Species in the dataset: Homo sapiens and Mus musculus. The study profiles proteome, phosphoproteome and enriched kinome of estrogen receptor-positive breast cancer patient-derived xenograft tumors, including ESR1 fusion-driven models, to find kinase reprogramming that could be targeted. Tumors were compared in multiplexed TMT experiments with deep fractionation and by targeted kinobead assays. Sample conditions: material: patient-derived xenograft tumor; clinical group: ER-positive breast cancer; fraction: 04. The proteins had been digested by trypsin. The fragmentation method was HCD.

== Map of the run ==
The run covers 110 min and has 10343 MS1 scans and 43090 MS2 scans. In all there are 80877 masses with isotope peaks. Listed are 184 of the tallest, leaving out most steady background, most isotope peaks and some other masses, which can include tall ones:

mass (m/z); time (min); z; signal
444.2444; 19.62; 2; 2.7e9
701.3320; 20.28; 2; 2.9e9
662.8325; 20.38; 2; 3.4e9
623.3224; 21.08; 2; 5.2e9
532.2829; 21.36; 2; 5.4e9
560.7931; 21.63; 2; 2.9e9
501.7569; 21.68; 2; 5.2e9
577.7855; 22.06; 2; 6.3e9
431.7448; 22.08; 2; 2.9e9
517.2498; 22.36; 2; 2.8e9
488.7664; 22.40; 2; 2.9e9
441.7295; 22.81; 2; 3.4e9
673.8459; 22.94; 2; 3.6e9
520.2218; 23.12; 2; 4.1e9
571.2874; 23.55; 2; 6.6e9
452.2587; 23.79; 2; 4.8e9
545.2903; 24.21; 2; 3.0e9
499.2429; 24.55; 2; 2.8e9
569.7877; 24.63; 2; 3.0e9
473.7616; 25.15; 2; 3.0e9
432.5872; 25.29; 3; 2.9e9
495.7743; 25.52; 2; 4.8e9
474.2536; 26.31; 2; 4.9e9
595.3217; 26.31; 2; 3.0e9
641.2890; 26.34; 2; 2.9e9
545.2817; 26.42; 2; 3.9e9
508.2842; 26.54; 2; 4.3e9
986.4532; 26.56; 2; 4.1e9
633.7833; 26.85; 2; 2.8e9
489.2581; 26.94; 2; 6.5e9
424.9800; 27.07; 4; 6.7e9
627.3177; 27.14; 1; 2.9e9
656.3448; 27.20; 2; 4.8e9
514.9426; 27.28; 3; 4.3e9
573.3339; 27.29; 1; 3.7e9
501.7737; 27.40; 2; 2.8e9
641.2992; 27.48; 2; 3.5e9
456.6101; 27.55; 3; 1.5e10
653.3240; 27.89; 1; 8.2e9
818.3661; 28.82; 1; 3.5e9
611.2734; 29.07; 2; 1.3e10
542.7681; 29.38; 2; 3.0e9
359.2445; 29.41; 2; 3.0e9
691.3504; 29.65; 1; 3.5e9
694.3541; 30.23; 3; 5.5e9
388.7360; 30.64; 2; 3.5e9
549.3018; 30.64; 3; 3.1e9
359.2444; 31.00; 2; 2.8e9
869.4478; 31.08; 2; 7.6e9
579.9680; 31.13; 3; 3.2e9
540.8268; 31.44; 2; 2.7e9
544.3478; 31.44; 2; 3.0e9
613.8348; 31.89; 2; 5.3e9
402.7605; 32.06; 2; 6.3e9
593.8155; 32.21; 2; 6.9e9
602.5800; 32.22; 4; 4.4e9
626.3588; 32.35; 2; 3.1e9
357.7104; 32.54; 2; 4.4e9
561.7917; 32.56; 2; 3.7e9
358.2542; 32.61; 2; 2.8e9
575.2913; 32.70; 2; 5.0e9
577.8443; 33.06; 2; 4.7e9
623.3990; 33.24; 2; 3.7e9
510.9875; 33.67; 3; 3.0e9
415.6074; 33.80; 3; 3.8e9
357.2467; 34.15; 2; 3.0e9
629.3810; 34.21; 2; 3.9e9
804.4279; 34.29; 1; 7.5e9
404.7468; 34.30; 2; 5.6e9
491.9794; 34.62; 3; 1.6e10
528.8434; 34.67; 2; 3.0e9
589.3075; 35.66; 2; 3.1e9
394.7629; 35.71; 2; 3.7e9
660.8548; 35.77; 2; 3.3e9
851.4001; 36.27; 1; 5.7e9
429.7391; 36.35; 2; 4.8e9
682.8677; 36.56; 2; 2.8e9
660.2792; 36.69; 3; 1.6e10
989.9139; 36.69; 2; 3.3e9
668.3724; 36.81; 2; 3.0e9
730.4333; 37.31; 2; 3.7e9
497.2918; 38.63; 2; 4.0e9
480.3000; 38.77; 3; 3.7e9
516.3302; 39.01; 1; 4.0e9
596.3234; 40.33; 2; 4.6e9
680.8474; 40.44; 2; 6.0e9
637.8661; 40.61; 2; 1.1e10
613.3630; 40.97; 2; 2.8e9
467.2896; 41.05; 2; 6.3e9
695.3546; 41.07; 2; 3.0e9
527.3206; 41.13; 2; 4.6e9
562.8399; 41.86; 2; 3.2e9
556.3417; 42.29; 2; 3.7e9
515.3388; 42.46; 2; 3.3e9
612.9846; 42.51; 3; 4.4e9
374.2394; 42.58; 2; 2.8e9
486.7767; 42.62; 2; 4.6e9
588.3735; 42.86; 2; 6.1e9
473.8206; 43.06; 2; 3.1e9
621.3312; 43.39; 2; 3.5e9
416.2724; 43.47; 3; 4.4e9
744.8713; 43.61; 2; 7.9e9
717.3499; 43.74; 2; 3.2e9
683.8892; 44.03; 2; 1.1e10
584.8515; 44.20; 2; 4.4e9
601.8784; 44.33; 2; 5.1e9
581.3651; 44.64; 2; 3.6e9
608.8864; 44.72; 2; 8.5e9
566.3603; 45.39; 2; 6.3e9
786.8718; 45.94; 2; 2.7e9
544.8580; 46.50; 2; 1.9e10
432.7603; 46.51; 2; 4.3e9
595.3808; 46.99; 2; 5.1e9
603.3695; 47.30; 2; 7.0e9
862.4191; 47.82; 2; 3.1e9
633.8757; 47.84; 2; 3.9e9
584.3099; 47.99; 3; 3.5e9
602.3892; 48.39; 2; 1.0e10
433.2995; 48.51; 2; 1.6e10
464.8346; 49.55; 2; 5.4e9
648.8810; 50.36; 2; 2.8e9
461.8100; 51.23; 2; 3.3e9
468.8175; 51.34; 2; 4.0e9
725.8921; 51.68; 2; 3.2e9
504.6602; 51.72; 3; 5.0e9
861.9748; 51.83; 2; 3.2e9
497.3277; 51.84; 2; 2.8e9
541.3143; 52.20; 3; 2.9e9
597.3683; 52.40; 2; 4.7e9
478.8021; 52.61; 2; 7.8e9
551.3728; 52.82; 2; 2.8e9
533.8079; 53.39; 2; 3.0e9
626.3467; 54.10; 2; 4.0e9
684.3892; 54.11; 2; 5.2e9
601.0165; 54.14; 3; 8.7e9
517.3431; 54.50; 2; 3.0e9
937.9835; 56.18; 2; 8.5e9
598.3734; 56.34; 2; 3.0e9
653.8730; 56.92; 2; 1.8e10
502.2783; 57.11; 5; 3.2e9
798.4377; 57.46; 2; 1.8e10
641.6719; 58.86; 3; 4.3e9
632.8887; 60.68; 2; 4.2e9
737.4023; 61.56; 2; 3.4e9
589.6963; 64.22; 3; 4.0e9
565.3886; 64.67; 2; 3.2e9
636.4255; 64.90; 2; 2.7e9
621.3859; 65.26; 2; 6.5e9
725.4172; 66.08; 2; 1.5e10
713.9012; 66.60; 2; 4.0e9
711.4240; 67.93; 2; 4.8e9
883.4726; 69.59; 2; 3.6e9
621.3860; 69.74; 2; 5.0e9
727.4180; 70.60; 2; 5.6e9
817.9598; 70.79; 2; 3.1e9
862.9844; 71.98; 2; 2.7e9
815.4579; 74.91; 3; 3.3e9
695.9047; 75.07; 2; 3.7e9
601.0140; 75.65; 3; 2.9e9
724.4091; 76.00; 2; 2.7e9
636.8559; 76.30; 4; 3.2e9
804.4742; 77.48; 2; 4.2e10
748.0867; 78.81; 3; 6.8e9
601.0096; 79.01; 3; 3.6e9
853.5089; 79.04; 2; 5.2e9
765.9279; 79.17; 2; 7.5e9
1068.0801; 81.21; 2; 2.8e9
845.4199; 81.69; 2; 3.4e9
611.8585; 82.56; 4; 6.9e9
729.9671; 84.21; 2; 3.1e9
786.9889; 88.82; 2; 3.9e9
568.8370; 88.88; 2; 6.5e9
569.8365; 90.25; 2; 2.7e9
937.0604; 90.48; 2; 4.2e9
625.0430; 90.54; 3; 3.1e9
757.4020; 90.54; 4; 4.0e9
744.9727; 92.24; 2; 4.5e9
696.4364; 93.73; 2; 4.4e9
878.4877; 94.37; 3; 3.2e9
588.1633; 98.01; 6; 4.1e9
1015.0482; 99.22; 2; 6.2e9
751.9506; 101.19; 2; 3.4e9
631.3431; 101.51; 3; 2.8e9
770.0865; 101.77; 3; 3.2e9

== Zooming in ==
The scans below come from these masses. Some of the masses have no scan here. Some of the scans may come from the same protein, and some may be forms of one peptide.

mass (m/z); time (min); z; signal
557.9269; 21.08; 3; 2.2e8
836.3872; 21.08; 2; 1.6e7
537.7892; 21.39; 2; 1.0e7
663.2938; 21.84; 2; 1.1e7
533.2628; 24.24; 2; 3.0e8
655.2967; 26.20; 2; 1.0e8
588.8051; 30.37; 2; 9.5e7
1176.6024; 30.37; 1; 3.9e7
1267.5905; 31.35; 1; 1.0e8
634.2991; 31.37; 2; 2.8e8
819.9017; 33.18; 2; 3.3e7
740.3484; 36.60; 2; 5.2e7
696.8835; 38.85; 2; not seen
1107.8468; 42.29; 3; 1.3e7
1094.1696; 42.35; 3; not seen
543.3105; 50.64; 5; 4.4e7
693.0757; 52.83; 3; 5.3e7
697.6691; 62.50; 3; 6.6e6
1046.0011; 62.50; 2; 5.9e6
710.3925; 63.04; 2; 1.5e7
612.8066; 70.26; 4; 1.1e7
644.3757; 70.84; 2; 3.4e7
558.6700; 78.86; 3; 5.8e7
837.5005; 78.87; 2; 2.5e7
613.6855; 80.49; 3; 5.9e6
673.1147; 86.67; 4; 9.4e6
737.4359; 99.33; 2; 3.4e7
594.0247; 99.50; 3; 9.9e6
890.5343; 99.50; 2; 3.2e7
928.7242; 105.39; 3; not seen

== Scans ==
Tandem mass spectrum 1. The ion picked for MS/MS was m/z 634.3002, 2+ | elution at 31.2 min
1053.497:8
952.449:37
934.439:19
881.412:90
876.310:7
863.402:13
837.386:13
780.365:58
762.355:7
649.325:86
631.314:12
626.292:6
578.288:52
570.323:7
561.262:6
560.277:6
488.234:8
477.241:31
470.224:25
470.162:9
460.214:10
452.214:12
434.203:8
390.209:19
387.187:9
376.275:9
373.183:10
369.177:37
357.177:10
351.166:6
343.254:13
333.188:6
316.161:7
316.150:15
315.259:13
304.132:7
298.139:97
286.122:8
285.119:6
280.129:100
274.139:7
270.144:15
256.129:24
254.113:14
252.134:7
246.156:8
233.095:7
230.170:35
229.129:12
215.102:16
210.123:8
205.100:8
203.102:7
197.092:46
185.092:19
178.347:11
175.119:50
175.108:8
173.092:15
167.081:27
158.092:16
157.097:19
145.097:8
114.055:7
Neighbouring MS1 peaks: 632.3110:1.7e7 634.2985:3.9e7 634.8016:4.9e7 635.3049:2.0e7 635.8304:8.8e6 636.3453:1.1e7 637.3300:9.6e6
Candidate sequences: {"[+42.0106]-ATTATMATSGSAR": 0.99}
From: Eukaryotic initiation factor 4A-III (EIF4A3, P38919, Homo sapiens)
Annotated peaks:
298.139 → b3-H2O
881.412 → y9
649.325 → y7
780.365 → y8
578.288 → y6
175.119 → y1
197.092 → b2-H2O
952.449 → y10
369.177 → b4-H2O
477.241 → y5
470.224 → b5-H2O
256.129 → int. TTA-H2O
390.209 → y4
934.439 → y10-H2O
185.092 → int. TT-H2O
215.102 → b2
158.092 → y1-NH3
316.150 → b3
173.092 → int. TA
863.402 → y9-H2O
229.129 → y2-NH3
631.314 → y7-H2O
460.214 → y5-NH3
373.183 → y4-NH3
387.187 → b4
286.122 → int. ATM-H2O
1053.497 → y11
145.097 → int. TA-CO
205.100 → int. TM-CO
175.108 → int. TT-CO
246.156 → y2
488.234 → b5
762.355 → y8-H2O
233.095 → int. TM
304.132 → int. ATM
274.139 → int. TTA
316.161 → y3-NH3
114.055 → b1
203.102 → int. TT
560.277 → y6-H2O
561.262 → y6-NH3
333.188 → y3

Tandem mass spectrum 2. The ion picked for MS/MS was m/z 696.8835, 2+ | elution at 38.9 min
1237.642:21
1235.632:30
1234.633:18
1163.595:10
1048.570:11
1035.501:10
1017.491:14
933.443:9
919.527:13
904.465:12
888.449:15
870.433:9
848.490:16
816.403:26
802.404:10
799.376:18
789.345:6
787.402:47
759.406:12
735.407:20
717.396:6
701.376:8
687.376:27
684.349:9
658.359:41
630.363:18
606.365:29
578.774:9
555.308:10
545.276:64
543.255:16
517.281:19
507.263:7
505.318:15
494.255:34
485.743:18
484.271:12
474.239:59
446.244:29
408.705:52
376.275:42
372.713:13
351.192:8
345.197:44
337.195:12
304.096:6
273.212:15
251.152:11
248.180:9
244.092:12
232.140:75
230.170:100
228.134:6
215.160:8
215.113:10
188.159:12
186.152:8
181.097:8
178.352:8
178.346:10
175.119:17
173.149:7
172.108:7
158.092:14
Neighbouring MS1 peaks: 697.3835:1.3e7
Candidate sequences: {"[+229.1629]-DEALETEK[+229.1629]": 0.99}
From: Beta-centractin (ACTR1B, P42025, Homo sapiens)
Annotated peaks:
230.170 → intact tag
545.276 → b3
474.239 → b2
787.402 → b5
345.197 → b1
376.275 → y1
658.359 → b4
606.365 → y3
446.244 → a2
735.407 → y4
517.281 → a3
630.363 → a4
848.490 → y5
505.318 → y2
888.449 → b6
1017.491 → b7
919.527 → y6
759.406 → a5
1048.570 → y7
870.433 → b6-H2O
717.396 → y4-H2O

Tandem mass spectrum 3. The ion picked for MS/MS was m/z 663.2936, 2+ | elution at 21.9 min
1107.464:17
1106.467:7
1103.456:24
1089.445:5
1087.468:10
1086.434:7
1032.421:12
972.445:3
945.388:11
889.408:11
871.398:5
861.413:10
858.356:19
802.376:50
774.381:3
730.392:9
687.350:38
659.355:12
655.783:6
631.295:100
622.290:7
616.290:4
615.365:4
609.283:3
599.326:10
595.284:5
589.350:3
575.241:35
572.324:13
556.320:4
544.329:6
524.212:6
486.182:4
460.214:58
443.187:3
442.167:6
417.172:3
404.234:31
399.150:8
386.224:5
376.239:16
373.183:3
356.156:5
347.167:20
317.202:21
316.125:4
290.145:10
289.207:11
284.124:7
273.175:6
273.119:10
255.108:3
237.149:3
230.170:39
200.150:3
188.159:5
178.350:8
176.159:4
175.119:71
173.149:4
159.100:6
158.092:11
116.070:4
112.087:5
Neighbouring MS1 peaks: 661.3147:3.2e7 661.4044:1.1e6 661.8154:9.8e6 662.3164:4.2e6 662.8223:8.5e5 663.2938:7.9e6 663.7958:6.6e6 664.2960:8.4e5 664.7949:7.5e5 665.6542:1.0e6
Candidate sequences: {"[+229.1629]-SSPADDSM[+15.9949]DR": 0.99}
From: Hsp70-binding protein 1 (HSPBP1, Q9NZL4, Homo sapiens)
Annotated peaks:
631.295 → prec-CH4SO^2
175.119 → y1
460.214 → y4-CH4SO
802.376 → b6
230.170 → intact tag
687.350 → b5
575.241 → y5-CH4SO
404.234 → b2
317.202 → b1
858.356 → y8-CH4SO
376.239 → a2
572.324 → b4
659.355 → a5
158.092 → y1-NH3
889.408 → b7
289.207 → a1
945.388 → y9-CH4SO
861.413 → a7
290.145 → y2
1087.468 → b9-CH4SO
273.119 → y2-NH3
399.150 → int. PADD
284.124 → int. PAD
524.212 → y4
544.329 → a4
871.398 → b7-H2O
386.224 → b2-H2O
112.087 → imm. R-NH3
486.182 → int. PADDS
373.183 → y3-CH4SO
774.381 → a6
972.445 → b8-CH4SO

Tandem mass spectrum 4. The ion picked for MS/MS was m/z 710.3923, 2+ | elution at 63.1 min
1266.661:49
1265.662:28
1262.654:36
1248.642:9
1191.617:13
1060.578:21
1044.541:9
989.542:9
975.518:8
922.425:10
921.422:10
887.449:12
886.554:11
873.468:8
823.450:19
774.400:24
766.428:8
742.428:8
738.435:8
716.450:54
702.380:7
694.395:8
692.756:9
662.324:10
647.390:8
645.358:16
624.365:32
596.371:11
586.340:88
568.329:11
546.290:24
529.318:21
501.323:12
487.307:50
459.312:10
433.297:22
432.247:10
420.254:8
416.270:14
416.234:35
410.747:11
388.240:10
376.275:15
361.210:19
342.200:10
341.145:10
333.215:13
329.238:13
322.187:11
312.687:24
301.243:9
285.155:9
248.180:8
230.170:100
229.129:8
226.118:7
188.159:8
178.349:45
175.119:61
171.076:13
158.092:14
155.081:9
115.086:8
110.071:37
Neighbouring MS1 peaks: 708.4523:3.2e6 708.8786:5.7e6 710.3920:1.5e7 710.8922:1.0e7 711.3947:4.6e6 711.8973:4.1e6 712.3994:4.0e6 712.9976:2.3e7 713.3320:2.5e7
Candidate sequences: {"[+229.1629]-MANVELSSLAR": 0.99}
From: Acidic leucine-rich nuclear phosphoprotein 32 family member E (ANP32E, Q9BTT0, Homo sapiens)
Annotated peaks:
230.170 → intact tag
175.119 → y1
546.290 → b3
774.400 → b5
361.210 → b1
645.358 → b4
158.092 → y1-NH3
333.215 → a1
432.247 → b2
229.129 → y2-NH3

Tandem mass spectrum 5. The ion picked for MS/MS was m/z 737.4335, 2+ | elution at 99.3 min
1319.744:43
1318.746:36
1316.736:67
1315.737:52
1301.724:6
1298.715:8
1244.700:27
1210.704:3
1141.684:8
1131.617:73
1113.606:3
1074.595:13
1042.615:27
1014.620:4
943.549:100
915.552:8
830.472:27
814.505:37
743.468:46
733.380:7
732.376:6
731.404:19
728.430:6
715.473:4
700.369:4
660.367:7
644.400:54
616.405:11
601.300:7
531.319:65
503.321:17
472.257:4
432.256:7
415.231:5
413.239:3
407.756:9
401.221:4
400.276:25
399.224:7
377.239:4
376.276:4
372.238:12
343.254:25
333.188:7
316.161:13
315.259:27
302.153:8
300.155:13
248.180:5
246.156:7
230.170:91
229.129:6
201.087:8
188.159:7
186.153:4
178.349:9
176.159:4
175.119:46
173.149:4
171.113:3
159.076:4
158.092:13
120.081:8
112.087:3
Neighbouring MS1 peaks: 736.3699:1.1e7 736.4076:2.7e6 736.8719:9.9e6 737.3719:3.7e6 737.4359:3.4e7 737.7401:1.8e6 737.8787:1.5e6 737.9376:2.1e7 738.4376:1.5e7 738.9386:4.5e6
Candidate sequences: {"[+229.1629]-LGMIVAEVVSAR": 0.99}
From: Telomere length regulation protein TEL2 homolog (TELO2, Q9Y4R8, Homo sapiens)
Annotated peaks:
943.549 → b7
230.170 → intact tag
1131.617 → y11
531.319 → b3
644.400 → b4
175.119 → y1
743.468 → b5
814.505 → b6
1042.615 → b8
315.259 → a1
830.472 → y8
400.276 → b2
343.254 → b1
731.404 → y7
503.321 → a3
158.092 → y1-NH3
1074.595 → y10
316.161 → y3-NH3
300.155 → int. VAE
616.405 → a4
1141.684 → b9
201.087 → int. AE
915.552 → a7
302.153 → int. GMI
246.156 → y2
333.188 → y3
432.256 → y4
660.367 → y6
399.224 → int. VAEV
229.129 → y2-NH3
728.430 → prec-H2O^2
415.231 → y4-NH3
401.221 → int. GMIV
715.473 → a5
1014.620 → a8
159.076 → int. SA
1113.606 → y11-H2O
413.239 → int. IVAE
171.113 → int. VA
1210.704 → b10-H2O
112.087 → imm. R-NH3

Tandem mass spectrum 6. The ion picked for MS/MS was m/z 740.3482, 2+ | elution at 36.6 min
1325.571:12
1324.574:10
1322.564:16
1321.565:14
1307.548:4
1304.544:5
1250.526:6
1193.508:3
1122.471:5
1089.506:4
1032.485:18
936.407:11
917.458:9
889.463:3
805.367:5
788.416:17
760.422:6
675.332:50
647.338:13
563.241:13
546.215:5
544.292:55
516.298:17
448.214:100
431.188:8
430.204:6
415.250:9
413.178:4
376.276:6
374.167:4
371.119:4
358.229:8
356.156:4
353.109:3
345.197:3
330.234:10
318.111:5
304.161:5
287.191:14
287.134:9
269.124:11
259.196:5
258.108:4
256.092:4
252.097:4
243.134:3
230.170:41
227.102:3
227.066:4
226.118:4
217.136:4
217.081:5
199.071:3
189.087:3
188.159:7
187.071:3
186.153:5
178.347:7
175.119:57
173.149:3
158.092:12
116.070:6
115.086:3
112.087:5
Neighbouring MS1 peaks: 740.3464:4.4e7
Candidate sequences: {"[+229.1629]-GAGEMLEDGSER": 0.99}
From: Anaphase-promoting complex subunit 16 (ANAPC16, Q96DE5, Homo sapiens)
Annotated peaks:
448.214 → y4
175.119 → y1
544.292 → b4
675.332 → b5
230.170 → intact tag
1032.485 → b8
516.298 → a4
788.416 → b6
287.191 → b1
647.338 → a5
563.241 → y5
158.092 → y1-NH3
936.407 → y8
330.234 → a2
917.458 → b7
415.250 → b3
287.134 → y2-NH3
358.229 → b2
431.188 → y4-NH3
430.204 → y4-H2O
760.422 → a6
1122.471 → y10
259.196 → a1
546.215 → y5-NH3
304.161 → y2
217.081 → int. SE
805.367 → y7
112.087 → imm. R-NH3
318.111 → int. GEM
258.108 → int. AGE
374.167 → y3-NH3
1089.506 → b9
889.463 → a7
189.087 → int. SE-CO
187.071 → int. GE
1193.508 → y11
199.071 → int. SE-H2O
243.134 → int. LE

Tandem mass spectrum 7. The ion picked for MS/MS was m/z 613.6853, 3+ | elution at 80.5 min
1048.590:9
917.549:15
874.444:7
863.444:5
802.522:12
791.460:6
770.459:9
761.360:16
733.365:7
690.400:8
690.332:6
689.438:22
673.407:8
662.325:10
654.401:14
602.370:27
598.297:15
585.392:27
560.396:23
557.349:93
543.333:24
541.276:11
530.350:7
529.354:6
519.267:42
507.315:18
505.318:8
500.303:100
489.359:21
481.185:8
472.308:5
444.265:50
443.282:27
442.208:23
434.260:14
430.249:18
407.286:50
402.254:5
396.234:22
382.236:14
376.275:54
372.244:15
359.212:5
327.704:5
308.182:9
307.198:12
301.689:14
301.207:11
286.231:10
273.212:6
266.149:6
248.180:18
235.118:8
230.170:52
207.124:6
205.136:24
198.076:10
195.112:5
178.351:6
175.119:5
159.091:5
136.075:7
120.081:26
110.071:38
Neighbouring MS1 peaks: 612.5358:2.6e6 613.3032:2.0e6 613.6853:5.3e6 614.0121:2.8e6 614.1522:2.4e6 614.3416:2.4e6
Candidate sequences: {"[+229.1629]-VDIPHMDIEALK[+229.1629]": 0.99}
From: Large ribosomal subunit protein uL1 (RPL10A, P62906, Homo sapiens)
Annotated peaks:
557.349 → b3
376.275 → y1
230.170 → intact tag
444.265 → b2
519.267 → b7^2
110.071 → imm. H
560.396 → y3
396.234 → b5^2
689.438 → y4
489.359 → y2
917.549 → y6
654.401 → b4
802.522 → y5
1048.590 → y7
481.185 → int. PHMD
791.460 → b5
529.354 → a3

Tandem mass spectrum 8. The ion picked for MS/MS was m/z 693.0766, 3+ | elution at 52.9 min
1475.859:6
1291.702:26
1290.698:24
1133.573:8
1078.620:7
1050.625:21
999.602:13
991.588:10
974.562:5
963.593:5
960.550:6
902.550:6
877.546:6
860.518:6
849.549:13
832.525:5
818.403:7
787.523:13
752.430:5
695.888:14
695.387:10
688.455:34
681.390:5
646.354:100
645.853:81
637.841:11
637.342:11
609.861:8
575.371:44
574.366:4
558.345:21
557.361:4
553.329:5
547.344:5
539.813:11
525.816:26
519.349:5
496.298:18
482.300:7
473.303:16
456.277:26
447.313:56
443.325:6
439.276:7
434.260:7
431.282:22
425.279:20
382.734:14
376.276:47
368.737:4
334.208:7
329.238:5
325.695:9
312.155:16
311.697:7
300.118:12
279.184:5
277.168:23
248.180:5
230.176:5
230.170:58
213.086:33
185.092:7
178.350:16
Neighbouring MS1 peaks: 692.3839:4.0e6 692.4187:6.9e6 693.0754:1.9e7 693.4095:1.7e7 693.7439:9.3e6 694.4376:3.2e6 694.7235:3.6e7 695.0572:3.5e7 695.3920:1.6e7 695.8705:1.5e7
Candidate sequences: {"[+229.1629]-SRPPPINSPDVLQAK[+229.1629]": 0.99}
From: Protein mono-ADP-ribosyltransferase PARP3 (Parp3, Q3ULW8, Mus musculus)
Annotated peaks:
646.354 → b10^2 iso1
645.853 → b10^2
230.170 → intact tag
447.313 → y2
376.276 → y1
575.371 → y3
688.455 → y4
213.086 → int. PD
456.277 → b2-NH3
1291.702 → b10 iso1
1290.698 → b10
277.168 → b3-NH3^2
1050.625 → a8
558.345 → y3-NH3
496.298 → b7^2
312.155 → int. PDV
473.303 → b2
382.734 → b5^2
695.888 → b11^2 iso1
999.602 → y7
849.549 → a6
787.523 → y5
300.118 → int. SPD
637.841 → b10-NH3^2 iso1
539.813 → b8^2
637.342 → b10-NH3^2
991.588 → b7
695.387 → b11^2
325.695 → b4-NH3^2
1078.620 → b8
439.276 → b6^2
185.092 → int. SP
334.208 → b4^2
902.550 → y6
860.518 → b6-NH3
877.546 → b6
553.329 → b3-NH3
974.562 → b7-NH3
963.593 → a7
557.361 → y3-H2O

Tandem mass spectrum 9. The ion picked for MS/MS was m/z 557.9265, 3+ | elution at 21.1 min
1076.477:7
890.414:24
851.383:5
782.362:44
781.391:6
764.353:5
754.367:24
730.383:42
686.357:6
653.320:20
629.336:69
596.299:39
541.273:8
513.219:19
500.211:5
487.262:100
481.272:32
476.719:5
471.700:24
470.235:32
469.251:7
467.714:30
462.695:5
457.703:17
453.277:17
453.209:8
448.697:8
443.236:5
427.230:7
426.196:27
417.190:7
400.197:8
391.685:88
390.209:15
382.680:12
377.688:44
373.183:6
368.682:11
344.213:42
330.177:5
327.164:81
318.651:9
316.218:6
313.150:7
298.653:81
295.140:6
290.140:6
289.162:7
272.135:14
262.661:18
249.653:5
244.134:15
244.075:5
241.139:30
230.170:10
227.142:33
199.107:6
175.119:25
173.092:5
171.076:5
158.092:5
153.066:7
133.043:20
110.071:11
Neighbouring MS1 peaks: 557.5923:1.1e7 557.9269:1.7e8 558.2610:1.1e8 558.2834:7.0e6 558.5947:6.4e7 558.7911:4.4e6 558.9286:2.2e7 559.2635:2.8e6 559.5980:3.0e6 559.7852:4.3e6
Candidate sequences: {"[+229.1629]-NHDGEC[+57.0215]TAAPTNR": 0.99}
From: Nuclear pore complex protein Nup160 (NUP160, Q12769, Homo sapiens)
Annotated peaks:
487.262 → y4
391.685 → b5^2
327.164 → b4^2
298.653 → b3^2
629.336 → y6
782.362 → b5
730.383 → y7
344.213 → b1
596.299 → b3
470.235 → y4-NH3
481.272 → b2
241.139 → b2^2
175.119 → y1
890.414 → y8
471.700 → b6^2
754.367 → a5
653.320 → b4
133.043 → imm. C(cam)
513.219 → b7-H2O^2
453.277 → a2
244.134 → y4^2
390.209 → y3
272.135 → y2-NH3
382.680 → b5-H2O^2
110.071 → imm. H
230.170 → intact tag
318.651 → b4-NH3^2
541.273 → y5-NH3
469.251 → y4-H2O
313.150 → int. PTN
1076.477 → y10
289.162 → y2
290.140 → b3-NH3^2
295.140 → int. PTN-H2O
373.183 → y3-NH3
199.107 → int. PT
316.218 → a1
158.092 → y1-NH3
462.695 → b6-H2O^2
764.353 → b5-H2O
173.092 → int. TA

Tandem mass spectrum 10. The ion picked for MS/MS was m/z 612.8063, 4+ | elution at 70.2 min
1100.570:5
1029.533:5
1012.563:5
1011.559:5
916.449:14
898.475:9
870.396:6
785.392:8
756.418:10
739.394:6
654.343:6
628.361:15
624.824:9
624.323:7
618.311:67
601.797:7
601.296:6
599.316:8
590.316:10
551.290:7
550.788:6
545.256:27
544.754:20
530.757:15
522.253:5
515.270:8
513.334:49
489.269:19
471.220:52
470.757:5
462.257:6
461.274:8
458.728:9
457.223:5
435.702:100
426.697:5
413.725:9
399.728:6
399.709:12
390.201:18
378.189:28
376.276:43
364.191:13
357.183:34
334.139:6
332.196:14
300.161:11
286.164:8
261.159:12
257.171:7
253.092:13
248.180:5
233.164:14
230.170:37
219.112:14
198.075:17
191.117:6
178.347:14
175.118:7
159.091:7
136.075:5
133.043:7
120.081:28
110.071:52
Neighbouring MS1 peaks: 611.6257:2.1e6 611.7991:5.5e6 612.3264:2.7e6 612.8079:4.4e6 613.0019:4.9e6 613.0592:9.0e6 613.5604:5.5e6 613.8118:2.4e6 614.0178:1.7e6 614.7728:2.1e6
Candidate sequences: {"[+229.1629]-C[+57.0215]VEHDAFIFALC[+57.0215]QDHK[+229.1629]": 0.99}
From: Nuclear pore complex protein Nup160 (NUP160, Q12769, Homo sapiens)
Annotated peaks:
435.702 → b5^2
618.311 → b3
471.220 → b6^2
110.071 → imm. H
513.334 → y2
376.276 → y1
230.170 → intact tag
120.081 → imm. F
378.189 → b4^2
545.256 → b7^2 iso1
544.754 → b7^2
489.269 → b2
390.201 → b1
628.361 → y3
916.449 → y5
219.112 → int. AF
332.196 → int. AFI
233.164 → int. FI-CO
253.092 → int. HD
261.159 → int. FI
756.418 → y4
590.316 → a3
458.728 → y5^2
624.824 → y8^2 iso1
461.274 → a2
515.270 → y6^2
133.043 → imm. C(cam)
601.797 → b8^2 iso1
624.323 → y8^2
257.171 → y2^2
551.290 → y7^2 iso1
550.788 → y7^2
334.139 → int. DAF
191.117 → int. AF-CO
870.396 → b5
601.296 → b8^2
739.394 → y4-NH3
426.697 → b5-H2O^2
1100.570 → y7
1029.533 → y6

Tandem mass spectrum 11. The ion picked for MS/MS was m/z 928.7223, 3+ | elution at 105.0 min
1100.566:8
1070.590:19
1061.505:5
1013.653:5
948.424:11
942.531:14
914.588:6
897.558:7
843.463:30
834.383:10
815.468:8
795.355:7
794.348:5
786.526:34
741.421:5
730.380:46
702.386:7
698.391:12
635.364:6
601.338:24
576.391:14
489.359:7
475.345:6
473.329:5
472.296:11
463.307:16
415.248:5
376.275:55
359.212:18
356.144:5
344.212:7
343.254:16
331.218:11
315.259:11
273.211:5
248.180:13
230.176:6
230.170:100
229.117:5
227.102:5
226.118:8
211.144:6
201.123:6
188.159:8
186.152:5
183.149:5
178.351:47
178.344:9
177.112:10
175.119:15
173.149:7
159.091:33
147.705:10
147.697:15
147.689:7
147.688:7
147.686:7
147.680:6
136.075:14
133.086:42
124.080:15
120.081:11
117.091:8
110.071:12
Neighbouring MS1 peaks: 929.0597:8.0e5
Candidate sequences: unassigned

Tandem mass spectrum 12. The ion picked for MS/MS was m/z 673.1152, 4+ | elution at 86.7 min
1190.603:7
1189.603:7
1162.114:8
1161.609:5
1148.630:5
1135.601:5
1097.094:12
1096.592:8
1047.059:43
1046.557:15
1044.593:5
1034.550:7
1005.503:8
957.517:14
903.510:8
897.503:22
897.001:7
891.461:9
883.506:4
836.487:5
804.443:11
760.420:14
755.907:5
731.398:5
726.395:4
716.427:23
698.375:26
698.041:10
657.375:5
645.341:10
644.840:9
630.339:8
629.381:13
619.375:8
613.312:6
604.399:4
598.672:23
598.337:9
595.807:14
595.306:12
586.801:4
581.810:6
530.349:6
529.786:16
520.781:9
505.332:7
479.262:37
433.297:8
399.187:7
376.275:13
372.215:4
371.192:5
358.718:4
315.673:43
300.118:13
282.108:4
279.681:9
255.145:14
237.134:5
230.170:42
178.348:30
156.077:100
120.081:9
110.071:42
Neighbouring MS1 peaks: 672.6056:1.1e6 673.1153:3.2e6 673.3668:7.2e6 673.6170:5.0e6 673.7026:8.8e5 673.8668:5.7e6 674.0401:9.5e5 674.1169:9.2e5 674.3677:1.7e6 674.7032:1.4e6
Candidate sequences: {"[+229.1629]-REDIVDTMVFK[+229.1629]PSDVMLVH": 0.99}
From: Ataxin-2-like protein (ATXN2L, Q8WWM7, Homo sapiens)
Annotated peaks:
156.077 → y1
315.673 → b3^2
230.170 → intact tag
110.071 → imm. H
479.262 → b6^2
529.786 → b7^2
1046.557 → b14^2
957.517 → b6
255.145 → y2
595.807 → b8^2 iso1
300.118 → int. PSD
595.306 → b8^2
698.041 → b14^3
645.341 → b9^2 iso1
644.840 → b9^2
598.337 → y5
120.081 → imm. F
520.781 → b7-H2O^2
630.339 → b3
1162.114 → b16^2 iso1
505.332 → int. FK[+229.1629]
897.001 → b11^2
1190.603 → b8 iso1
1189.603 → b8
399.187 → int. PSDV
613.312 → b3-NH3
1161.609 → b16^2
657.375 → int. K[+229.1629]PSD
237.134 → y2-H2O
604.399 → int. VFK[+229.1629]
372.215 → b4^2
282.108 → int. PSD-H2O
726.395 → b4-NH3

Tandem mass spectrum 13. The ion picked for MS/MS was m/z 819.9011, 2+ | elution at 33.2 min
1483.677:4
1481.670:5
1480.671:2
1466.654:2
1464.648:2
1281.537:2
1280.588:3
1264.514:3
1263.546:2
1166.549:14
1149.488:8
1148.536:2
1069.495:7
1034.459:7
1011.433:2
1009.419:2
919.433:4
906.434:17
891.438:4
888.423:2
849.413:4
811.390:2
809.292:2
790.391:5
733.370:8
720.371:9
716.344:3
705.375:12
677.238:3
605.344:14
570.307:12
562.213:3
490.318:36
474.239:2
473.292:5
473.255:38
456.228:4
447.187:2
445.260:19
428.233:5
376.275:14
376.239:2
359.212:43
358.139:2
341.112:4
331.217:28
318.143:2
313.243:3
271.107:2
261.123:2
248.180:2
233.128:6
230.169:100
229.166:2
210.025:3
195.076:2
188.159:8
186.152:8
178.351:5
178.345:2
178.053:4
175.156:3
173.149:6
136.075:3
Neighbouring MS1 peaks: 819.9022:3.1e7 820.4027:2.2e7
Candidate sequences: {"[+229.1629]-ENPYGEDDNK[+229.1629]": 0.99}
From: Integrator complex subunit 14 (INTS14, Q96SY0, Homo sapiens)
Annotated peaks:
230.169 → intact tag
359.212 → b1
473.255 → b2
490.318 → y2
331.217 → a1
445.260 → a2
906.434 → y6
376.275 → y1
1166.549 → y8
605.344 → y3
570.307 → b3
705.375 → a4
720.371 → y4
733.370 → b4
1149.488 → b8
1069.495 → y7
1034.459 → b7
233.128 → int. PY-CO
790.391 → b5
473.292 → y2-NH3
891.438 → a6
456.228 → b2-NH3
919.433 → b6
849.413 → y5
136.075 → imm. Y
1280.588 → y9
562.213 → int. PYGED
677.238 → int. PYGEDD
716.344 → b4-NH3
318.143 → int. PYG
811.390 → prec-NH3^2
447.187 → int. PYGE
261.123 → int. PY
1148.536 → y8-H2O
888.423 → y6-H2O

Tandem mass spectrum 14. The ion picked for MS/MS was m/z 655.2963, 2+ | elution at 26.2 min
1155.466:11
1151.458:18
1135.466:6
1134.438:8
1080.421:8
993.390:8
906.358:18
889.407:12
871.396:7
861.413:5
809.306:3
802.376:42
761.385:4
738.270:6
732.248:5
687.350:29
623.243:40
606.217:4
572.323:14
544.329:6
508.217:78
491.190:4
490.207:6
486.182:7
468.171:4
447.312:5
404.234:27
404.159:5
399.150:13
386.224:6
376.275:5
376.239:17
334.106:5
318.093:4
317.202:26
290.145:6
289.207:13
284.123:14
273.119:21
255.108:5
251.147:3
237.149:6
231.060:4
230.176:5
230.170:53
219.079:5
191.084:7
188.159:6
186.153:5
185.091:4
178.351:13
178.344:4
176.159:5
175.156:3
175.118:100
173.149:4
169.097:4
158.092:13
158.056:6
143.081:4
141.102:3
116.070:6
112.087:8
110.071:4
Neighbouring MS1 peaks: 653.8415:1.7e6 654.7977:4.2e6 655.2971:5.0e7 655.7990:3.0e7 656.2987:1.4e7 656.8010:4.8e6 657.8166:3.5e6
Relative to scan 3, this peptide measures about 15.99 Da lighter. Shared peaks include that scan's b1, b2, b4, b5, b6, b7, y1 and y2. Moved by the same mass: that scan's y4 to 508.217.
Candidate sequences: {"[+229.1629]-SSPADDSMDR": 0.99}
From: Hsp70-binding protein 1 (HSPBP1, Q9NZL4, Homo sapiens)
Annotated peaks:
175.118 → y1
508.217 → y4
230.170 → intact tag
802.376 → b6
623.243 → y5
687.350 → b5
404.234 → b2
317.202 → b1
273.119 → y2-NH3
906.358 → y8
376.239 → a2
284.123 → int. PAD
572.323 → b4
399.150 → int. PADD
158.092 → y1-NH3
289.207 → a1
889.407 → b7
993.390 → y9
112.087 → imm. R-NH3
191.084 → int. SM-CO
871.396 → b7-H2O
486.182 → int. PADDS
386.224 → b2-H2O
1135.466 → b9
490.207 → y4-H2O
290.145 → y2
738.270 → y6
544.329 → a4
219.079 → int. SM
861.413 → a7
334.106 → int. DSM
404.159 → y3-NH3
606.217 → y5-NH3
318.093 → int. DDS
185.091 → int. SP
491.190 → y4-NH3
169.097 → int. PA
231.060 → int. DD
809.306 → y7
141.102 → int. PA-CO

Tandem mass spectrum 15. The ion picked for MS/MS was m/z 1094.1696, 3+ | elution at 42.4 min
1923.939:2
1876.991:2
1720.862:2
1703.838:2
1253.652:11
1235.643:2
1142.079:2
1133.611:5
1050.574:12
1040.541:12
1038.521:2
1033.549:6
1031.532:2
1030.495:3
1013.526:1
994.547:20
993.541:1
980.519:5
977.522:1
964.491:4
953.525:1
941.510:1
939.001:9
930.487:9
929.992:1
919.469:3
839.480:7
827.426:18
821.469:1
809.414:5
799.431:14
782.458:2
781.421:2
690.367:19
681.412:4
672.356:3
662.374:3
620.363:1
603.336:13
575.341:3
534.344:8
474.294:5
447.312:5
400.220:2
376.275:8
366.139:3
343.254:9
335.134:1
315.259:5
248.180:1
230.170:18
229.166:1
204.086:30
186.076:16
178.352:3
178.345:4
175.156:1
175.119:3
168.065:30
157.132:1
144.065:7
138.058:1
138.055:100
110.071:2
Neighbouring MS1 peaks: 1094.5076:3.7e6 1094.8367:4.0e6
Candidate sequences: {"[+229.1629]-IMESHPNGTFSAK[+229.1629] with an N-glycan of about 1403 Da, composition not settled": 0.90}
From: Immunoglobulin heavy constant mu (Ighm, P01872, Mus musculus)
Annotated peaks:
138.055 → HexNAc fragment
204.086 → HexNAc
168.065 → HexNAc-2H2O
690.367 → b4
230.170 → intact tag
827.426 → b5
186.076 → HexNAc-H2O
799.431 → a5
603.336 → b3
1040.541 → Y1^2
1050.574 → y8
343.254 → b1
939.001 → Y0^2
376.275 → y1
534.344 → y3
839.480 → y6
144.065 → HexNAc fragment
1033.549 → y8-NH3
474.294 → b2
809.414 → b5-H2O
315.259 → a1
447.312 → y2
681.412 → y4
672.356 → b4-H2O
662.374 → a4
575.341 → a3
366.139 → HexHexNAc
110.071 → imm. H
782.458 → y5
1142.079 → Y2^2
1038.521 → b7
1876.991 → Y0
821.469 → y6-H2O
953.525 → y7

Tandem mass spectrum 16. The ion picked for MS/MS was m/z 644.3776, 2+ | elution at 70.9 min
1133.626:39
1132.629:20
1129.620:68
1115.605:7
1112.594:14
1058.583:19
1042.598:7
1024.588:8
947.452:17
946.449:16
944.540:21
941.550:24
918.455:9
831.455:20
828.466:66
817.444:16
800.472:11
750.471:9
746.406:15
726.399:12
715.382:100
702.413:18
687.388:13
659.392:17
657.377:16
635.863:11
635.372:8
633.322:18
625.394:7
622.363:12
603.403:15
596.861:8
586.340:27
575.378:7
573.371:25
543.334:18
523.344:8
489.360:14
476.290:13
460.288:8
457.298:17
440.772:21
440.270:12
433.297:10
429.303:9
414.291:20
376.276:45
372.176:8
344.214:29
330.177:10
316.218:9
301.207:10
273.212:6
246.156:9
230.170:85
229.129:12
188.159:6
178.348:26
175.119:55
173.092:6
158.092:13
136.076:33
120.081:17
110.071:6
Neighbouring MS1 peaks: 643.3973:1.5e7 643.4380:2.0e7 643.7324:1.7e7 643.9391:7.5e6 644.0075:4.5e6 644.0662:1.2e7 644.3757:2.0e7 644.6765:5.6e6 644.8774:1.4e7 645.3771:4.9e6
Candidate sequences: {"[+229.1629]-NIEEILTAR": 0.99}
From: DNL-type zinc finger protein (DNLZ, Q5SXM8, Homo sapiens)
Annotated peaks:
715.382 → b4
230.170 → intact tag
828.466 → b5
175.119 → y1
344.214 → b1
586.340 → b3
573.371 → y5
941.550 → b6
944.540 → y8
831.455 → y7
702.413 → y6
457.298 → b2
158.092 → y1-NH3
687.388 → a4
440.270 → b2-NH3
229.129 → y2-NH3
635.863 → prec-NH3^2
800.472 → a5
330.177 → y3-NH3
429.303 → a2
316.218 → a1
246.156 → y2
635.372 → prec-H2O^2
1024.588 → b7-H2O
372.176 → int. IEE
460.288 → y4
1042.598 → b7
173.092 → int. TA

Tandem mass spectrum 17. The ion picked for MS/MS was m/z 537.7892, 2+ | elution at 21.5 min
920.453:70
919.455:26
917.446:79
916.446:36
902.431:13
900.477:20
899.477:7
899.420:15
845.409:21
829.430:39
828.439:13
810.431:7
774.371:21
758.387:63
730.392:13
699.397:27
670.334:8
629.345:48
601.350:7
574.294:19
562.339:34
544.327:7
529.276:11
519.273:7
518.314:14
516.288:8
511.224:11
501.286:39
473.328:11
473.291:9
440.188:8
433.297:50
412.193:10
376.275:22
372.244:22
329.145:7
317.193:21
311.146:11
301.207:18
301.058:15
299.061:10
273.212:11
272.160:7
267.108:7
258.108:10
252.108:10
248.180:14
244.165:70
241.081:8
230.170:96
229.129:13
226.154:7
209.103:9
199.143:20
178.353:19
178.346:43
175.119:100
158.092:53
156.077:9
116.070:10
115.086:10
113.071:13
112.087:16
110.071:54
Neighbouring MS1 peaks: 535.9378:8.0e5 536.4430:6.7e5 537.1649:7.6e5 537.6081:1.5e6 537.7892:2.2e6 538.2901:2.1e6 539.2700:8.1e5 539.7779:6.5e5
Candidate sequences: {"[+229.1629]-AAEQEAAR": 0.99}
From: N-acetylaspartate synthetase (NAT8L, Q8N9F0, Homo sapiens)
Annotated peaks:
175.119 → y1
230.170 → intact tag
758.387 → b5
158.092 → y1-NH3
629.345 → b4
829.430 → b6
501.286 → b3
372.244 → b2
774.371 → y7
317.193 → y3
574.294 → y5
301.207 → b1
112.087 → imm. R-NH3
229.129 → y2-NH3
730.392 → a5
273.212 → a1
529.276 → prec-NH3^2
473.291 → a3
601.350 → a4
329.145 → int. AEQ

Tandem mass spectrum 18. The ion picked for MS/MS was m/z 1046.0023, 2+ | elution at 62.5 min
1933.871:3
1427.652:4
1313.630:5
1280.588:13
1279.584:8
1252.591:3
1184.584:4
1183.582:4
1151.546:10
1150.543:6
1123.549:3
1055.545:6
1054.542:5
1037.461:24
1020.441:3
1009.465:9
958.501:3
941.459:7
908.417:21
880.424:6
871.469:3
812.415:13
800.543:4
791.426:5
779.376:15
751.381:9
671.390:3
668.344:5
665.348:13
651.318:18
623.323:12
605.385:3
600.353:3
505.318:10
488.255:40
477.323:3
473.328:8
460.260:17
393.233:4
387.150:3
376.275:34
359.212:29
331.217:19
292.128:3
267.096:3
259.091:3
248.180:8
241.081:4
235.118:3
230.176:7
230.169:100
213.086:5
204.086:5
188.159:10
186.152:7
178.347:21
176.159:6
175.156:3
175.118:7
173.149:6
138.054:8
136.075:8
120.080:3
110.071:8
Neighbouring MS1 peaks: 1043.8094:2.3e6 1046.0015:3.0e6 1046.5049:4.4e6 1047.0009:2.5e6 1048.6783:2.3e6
Candidate sequences: {"[+229.1629]-EEYQEELEFC[+57.0215]EK[+229.1629]": 0.99}
From: Hsp70-binding protein 1 (HSPBP1, Q9NZL4, Homo sapiens)
Annotated peaks:
230.169 → intact tag
488.255 → b2
376.275 → y1
359.212 → b1
1037.461 → b6
908.417 → b5
331.217 → a1
651.318 → b3
460.260 → a2
779.376 → b4
665.348 → y3
812.415 → y4
623.323 → a3
505.318 → y2
751.381 → a4
1009.465 → a6
136.075 → imm. Y
1279.584 → b8
941.459 → y5
1150.543 → b7
880.424 → a5
1055.545 → y6 iso1
1054.542 → y6
241.081 → int. EE-H2O
1184.584 → y7 iso1
1183.582 → y7
259.091 → int. EE
387.150 → int. QEE
120.080 → imm. F
1020.441 → b6-NH3
292.128 → int. YQ

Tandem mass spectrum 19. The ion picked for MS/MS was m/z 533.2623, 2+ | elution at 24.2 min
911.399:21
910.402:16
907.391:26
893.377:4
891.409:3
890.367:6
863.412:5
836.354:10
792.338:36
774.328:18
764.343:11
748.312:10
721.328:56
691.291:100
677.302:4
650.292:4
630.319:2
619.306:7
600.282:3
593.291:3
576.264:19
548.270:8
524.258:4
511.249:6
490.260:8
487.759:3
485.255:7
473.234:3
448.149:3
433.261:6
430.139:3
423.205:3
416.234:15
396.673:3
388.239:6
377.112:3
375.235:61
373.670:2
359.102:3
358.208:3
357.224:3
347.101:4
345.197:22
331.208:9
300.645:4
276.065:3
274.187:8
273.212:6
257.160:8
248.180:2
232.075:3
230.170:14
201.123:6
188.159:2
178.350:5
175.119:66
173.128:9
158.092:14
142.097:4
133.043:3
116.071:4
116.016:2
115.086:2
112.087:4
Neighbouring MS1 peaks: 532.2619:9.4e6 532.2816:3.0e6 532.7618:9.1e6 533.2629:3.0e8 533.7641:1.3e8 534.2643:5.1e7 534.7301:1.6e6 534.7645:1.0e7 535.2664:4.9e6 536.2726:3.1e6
Candidate sequences: {"[+229.1629]-DAC[+57.0215]DTVR": 0.99}
From: Hsp70-binding protein 1 (HSPBP1, Q9NZL4, Homo sapiens)
Annotated peaks:
691.291 → b4
175.119 → y1
375.235 → y3
721.328 → y6
792.338 → b5
345.197 → b1
576.264 → b3
774.328 → b5-H2O
416.234 → b2
230.170 → intact tag
158.092 → y1-NH3
764.343 → a5
173.128 → int. TV-CO
274.187 → y2
548.270 → a3
257.160 → y2-NH3
490.260 → y4
201.123 → int. TV
388.239 → a2
863.412 → a6
650.292 → y5
524.258 → prec-H2O^2
347.101 → int. AC[+57.0215]D
112.087 → imm. R-NH3
276.065 → int. C[+57.0215]D
358.208 → y3-NH3
891.409 → b6
377.112 → int. C[+57.0215]DT
448.149 → int. AC[+57.0215]DT
359.102 → int. C[+57.0215]DT-H2O
357.224 → y3-H2O
133.043 → imm. C(cam)
473.234 → y4-NH3
232.075 → int. AC[+57.0215]

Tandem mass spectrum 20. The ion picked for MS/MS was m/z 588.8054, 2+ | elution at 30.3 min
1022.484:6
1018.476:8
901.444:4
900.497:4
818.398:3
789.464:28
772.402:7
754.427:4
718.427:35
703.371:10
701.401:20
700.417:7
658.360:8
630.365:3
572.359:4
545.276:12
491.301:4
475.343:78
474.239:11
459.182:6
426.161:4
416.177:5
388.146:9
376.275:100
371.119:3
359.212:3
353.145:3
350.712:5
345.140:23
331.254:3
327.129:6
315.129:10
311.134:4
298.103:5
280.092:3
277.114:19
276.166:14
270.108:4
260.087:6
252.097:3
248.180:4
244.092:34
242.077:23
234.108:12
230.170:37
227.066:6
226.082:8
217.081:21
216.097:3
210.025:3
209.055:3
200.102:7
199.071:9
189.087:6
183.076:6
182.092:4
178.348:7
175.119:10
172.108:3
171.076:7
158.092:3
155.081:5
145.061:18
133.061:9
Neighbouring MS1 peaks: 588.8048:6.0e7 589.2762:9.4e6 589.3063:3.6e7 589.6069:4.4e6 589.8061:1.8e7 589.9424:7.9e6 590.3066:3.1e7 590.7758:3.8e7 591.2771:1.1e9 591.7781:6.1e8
Candidate sequences: {"[+229.1629]-EDALNETR": 0.90}
From: Clusterin (CLU, P10909, Homo sapiens)
Annotated peaks:
230.170 → intact tag
276.166 → y2
545.276 → b3
474.239 → b2
703.371 → y6
175.119 → y1
658.360 → b4
772.402 → b5
901.444 → b6
359.212 → b1
818.398 → y7
158.092 → y1-NH3
630.365 → a4

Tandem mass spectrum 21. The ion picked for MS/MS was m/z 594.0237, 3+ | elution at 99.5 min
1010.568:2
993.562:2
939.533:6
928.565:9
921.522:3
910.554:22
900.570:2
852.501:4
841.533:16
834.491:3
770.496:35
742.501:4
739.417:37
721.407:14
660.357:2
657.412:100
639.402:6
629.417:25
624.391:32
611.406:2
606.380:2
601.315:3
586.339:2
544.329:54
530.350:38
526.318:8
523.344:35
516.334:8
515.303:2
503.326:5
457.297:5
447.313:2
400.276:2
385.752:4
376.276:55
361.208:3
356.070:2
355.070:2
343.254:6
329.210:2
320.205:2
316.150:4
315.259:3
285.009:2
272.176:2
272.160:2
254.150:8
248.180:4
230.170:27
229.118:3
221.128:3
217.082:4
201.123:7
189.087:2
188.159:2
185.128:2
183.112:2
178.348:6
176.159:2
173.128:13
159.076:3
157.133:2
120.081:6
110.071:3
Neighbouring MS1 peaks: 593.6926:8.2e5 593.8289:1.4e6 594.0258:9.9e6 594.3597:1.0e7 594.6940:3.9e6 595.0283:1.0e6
Candidate sequences: {"[+229.1629]-IGGSILASLDTFK[+229.1629]": 0.99}
From: Beta-centractin (ACTR1B, P42025, Homo sapiens) (or a close relative)
Annotated peaks:
657.412 → b5
376.276 → y1
544.329 → b4
739.417 → y4
523.344 → y2
770.496 → b6
624.391 → y3
230.170 → intact tag
629.417 → a5
910.554 → b8-H2O
841.533 → b7
721.407 → y4-H2O
173.128 → int. SI-CO
928.565 → b8
526.318 → b4-H2O
254.150 → int. LAS-H2O
516.334 → a4
201.123 → int. SI
343.254 → b1
120.081 → imm. F
639.402 → b5-H2O
939.533 → y6
457.297 → b3
217.082 → int. DT
316.150 → int. SLD
742.501 → a6
852.501 → y5
921.522 → y6-H2O
229.118 → int. LD
361.208 → y4-H2O^2
315.259 → a1
159.076 → int. AS
834.491 → y5-H2O
400.276 → b2
185.128 → int. LA
606.380 → y3-H2O
1010.568 → y7
900.570 → a8
183.112 → int. SI-H2O
157.133 → int. LA-CO
272.160 → int. LAS
189.087 → int. DT-CO

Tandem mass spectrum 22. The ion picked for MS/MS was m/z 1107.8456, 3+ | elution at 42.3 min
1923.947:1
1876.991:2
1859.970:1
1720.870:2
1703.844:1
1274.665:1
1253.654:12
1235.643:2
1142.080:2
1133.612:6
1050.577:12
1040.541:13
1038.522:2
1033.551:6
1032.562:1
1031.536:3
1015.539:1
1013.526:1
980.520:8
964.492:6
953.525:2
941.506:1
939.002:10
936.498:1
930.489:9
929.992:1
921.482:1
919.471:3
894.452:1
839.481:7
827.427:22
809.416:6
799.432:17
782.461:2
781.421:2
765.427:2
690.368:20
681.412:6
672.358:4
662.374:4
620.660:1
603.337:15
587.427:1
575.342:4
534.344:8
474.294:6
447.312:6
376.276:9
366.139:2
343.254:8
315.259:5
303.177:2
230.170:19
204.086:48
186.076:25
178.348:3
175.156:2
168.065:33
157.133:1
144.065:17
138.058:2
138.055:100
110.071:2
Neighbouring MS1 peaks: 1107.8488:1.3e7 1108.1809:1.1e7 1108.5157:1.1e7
Candidate sequences: {"[+229.1629]-IMESHPNGTFSAK[+229.1629] with an N-glycan of about 1445 Da, composition not settled": 0.90}
From: Immunoglobulin heavy constant mu (Ighm, P01872, Mus musculus)
Annotated peaks:
138.055 → HexNAc fragment
204.086 → HexNAc
168.065 → HexNAc-2H2O
186.076 → HexNAc-H2O
827.427 → b5
690.368 → b4
230.170 → intact tag
144.065 → HexNAc fragment
799.432 → a5
603.337 → b3
1040.541 → Y1^2
1050.577 → y8
939.002 → Y0^2
376.276 → y1
343.254 → b1
534.344 → y3
839.481 → y6
1033.551 → y8-NH3
474.294 → b2
681.412 → y4
447.312 → y2
809.416 → b5-H2O
315.259 → a1
662.374 → a4
672.358 → b4-H2O
575.342 → a3
1876.991 → Y0
782.461 → y5
1038.522 → b7
366.139 → HexHexNAc
1142.080 → Y2^2
953.525 → y7
110.071 → imm. H
765.427 → y5-NH3
1032.562 → y8-H2O
1274.665 → y10
936.498 → y7-NH3

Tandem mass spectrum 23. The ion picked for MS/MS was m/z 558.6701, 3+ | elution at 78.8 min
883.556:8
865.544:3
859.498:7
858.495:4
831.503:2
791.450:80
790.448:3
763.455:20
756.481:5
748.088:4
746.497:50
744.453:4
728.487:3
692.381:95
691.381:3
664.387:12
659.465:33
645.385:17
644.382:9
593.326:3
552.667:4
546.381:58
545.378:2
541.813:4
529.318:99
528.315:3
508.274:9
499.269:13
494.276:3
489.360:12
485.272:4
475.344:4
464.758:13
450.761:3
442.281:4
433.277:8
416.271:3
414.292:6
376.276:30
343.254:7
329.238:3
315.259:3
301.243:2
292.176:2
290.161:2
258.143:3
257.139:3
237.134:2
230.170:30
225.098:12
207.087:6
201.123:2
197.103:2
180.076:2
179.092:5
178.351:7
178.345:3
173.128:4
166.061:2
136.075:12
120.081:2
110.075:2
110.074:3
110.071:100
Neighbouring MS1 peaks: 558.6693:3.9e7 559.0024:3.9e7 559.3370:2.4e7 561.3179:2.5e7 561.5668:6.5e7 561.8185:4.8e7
Candidate sequences: {"[+229.1629]-LADYVHSLGLK[+229.1629]": 0.99}
From: Alpha-N-acetylgalactosaminidase (NAGA, P17050, Homo sapiens)
Annotated peaks:
110.071 → imm. H
529.318 → b3
692.381 → b4
791.450 → b5
546.381 → y3
746.497 → y5
659.465 → y4
376.276 → y1
230.170 → intact tag
763.455 → a5
499.269 → b7-H2O^2
464.758 → b6^2
225.098 → int. HS
664.387 → a4
489.360 → y2
136.075 → imm. Y
508.274 → b7^2
433.277 → y6-H2O^2
883.556 → y6
343.254 → b1
207.087 → int. HS-H2O
414.292 → b2
442.281 → y6^2
552.667 → prec-H2O^3
173.128 → int. SL-CO
728.487 → y5-H2O
315.259 → a1
865.544 → y6-H2O
258.143 → int. SLG
593.326 → b9^2
197.103 → int. HS-CO
201.123 → int. SL
237.134 → int. VH

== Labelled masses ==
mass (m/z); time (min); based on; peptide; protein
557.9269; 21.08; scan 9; [+229.1629]-NHDGEC[+57.0215]TAAPTNR; NUP160
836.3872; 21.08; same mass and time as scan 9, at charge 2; [+229.1629]-NHDGEC[+57.0215]TAAPTNR; NUP160
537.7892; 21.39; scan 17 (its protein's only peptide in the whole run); [+229.1629]-AAEQEAAR; NAT8L (rests on one peptide)
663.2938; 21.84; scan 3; [+229.1629]-SSPADDSM[+15.9949]DR; HSPBP1
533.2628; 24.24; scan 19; [+229.1629]-DAC[+57.0215]DTVR; HSPBP1
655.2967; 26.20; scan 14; [+229.1629]-SSPADDSMDR; HSPBP1
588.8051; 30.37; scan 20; [+229.1629]-EDALNETR; CLU
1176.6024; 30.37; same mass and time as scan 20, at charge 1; [+229.1629]-EDALNETR; CLU
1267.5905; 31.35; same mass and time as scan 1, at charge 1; [+42.0106]-ATTATMATSGSAR; EIF4A3
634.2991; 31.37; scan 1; [+42.0106]-ATTATMATSGSAR; EIF4A3
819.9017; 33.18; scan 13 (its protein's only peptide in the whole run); [+229.1629]-ENPYGEDDNK[+229.1629]; INTS14 (rests on one peptide)
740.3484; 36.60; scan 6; [+229.1629]-GAGEMLEDGSER; ANAPC16
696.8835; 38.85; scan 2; [+229.1629]-DEALETEK[+229.1629]; ACTR1B
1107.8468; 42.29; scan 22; [+229.1629]-IMESHPNGTFSAK[+229.1629], glycosylated (about 1445 Da of glycan, composition uncertain); Ighm
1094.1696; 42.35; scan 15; [+229.1629]-IMESHPNGTFSAK[+229.1629], glycosylated (about 1403 Da of glycan, composition uncertain); Ighm
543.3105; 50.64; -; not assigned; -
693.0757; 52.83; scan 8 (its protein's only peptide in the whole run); [+229.1629]-SRPPPINSPDVLQAK[+229.1629]; Parp3 (rests on one peptide)
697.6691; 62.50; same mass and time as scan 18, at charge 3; [+229.1629]-EEYQEELEFC[+57.0215]EK[+229.1629]; HSPBP1
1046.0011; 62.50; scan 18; [+229.1629]-EEYQEELEFC[+57.0215]EK[+229.1629]; HSPBP1
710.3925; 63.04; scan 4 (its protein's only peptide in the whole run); [+229.1629]-MANVELSSLAR; ANP32E (rests on one peptide)
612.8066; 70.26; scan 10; [+229.1629]-C[+57.0215]VEHDAFIFALC[+57.0215]QDHK[+229.1629]; NUP160
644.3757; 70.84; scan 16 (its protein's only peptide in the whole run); [+229.1629]-NIEEILTAR; DNLZ (rests on one peptide)
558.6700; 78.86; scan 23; [+229.1629]-LADYVHSLGLK[+229.1629]; NAGA
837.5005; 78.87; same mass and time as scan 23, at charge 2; [+229.1629]-LADYVHSLGLK[+229.1629]; NAGA
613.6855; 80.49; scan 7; [+229.1629]-VDIPHMDIEALK[+229.1629]; RPL10A
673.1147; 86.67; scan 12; [+229.1629]-REDIVDTMVFK[+229.1629]PSDVMLVH; ATXN2L
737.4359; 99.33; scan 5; [+229.1629]-LGMIVAEVVSAR; TELO2
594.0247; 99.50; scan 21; [+229.1629]-IGGSILASLDTFK[+229.1629]; ACTR1B (or a close relative)
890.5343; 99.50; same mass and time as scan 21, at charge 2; [+229.1629]-IGGSILASLDTFK[+229.1629]; ACTR1B (or a close relative)
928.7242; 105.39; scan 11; not assigned; -

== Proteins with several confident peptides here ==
- Scans 2 and 21: 2 peptides of Beta-centractin (ACTR1B, P42025, Homo sapiens). These scans cover residues 231-238 and 342-354 of its 376 residues. 1 of the peptides could also come from a close relative.
- Scans 3, 14, 18 and 19: 3 peptides of Hsp70-binding protein 1 (HSPBP1, Q9NZL4, Homo sapiens). These scans cover residues 199-205, 332-343 and 350-359 of its 359 residues.
- Scans 9 and 10: 2 peptides of Nuclear pore complex protein Nup160 (NUP160, Q12769, Homo sapiens). These scans cover residues 292-307 and 1161-1173 of its 1436 residues.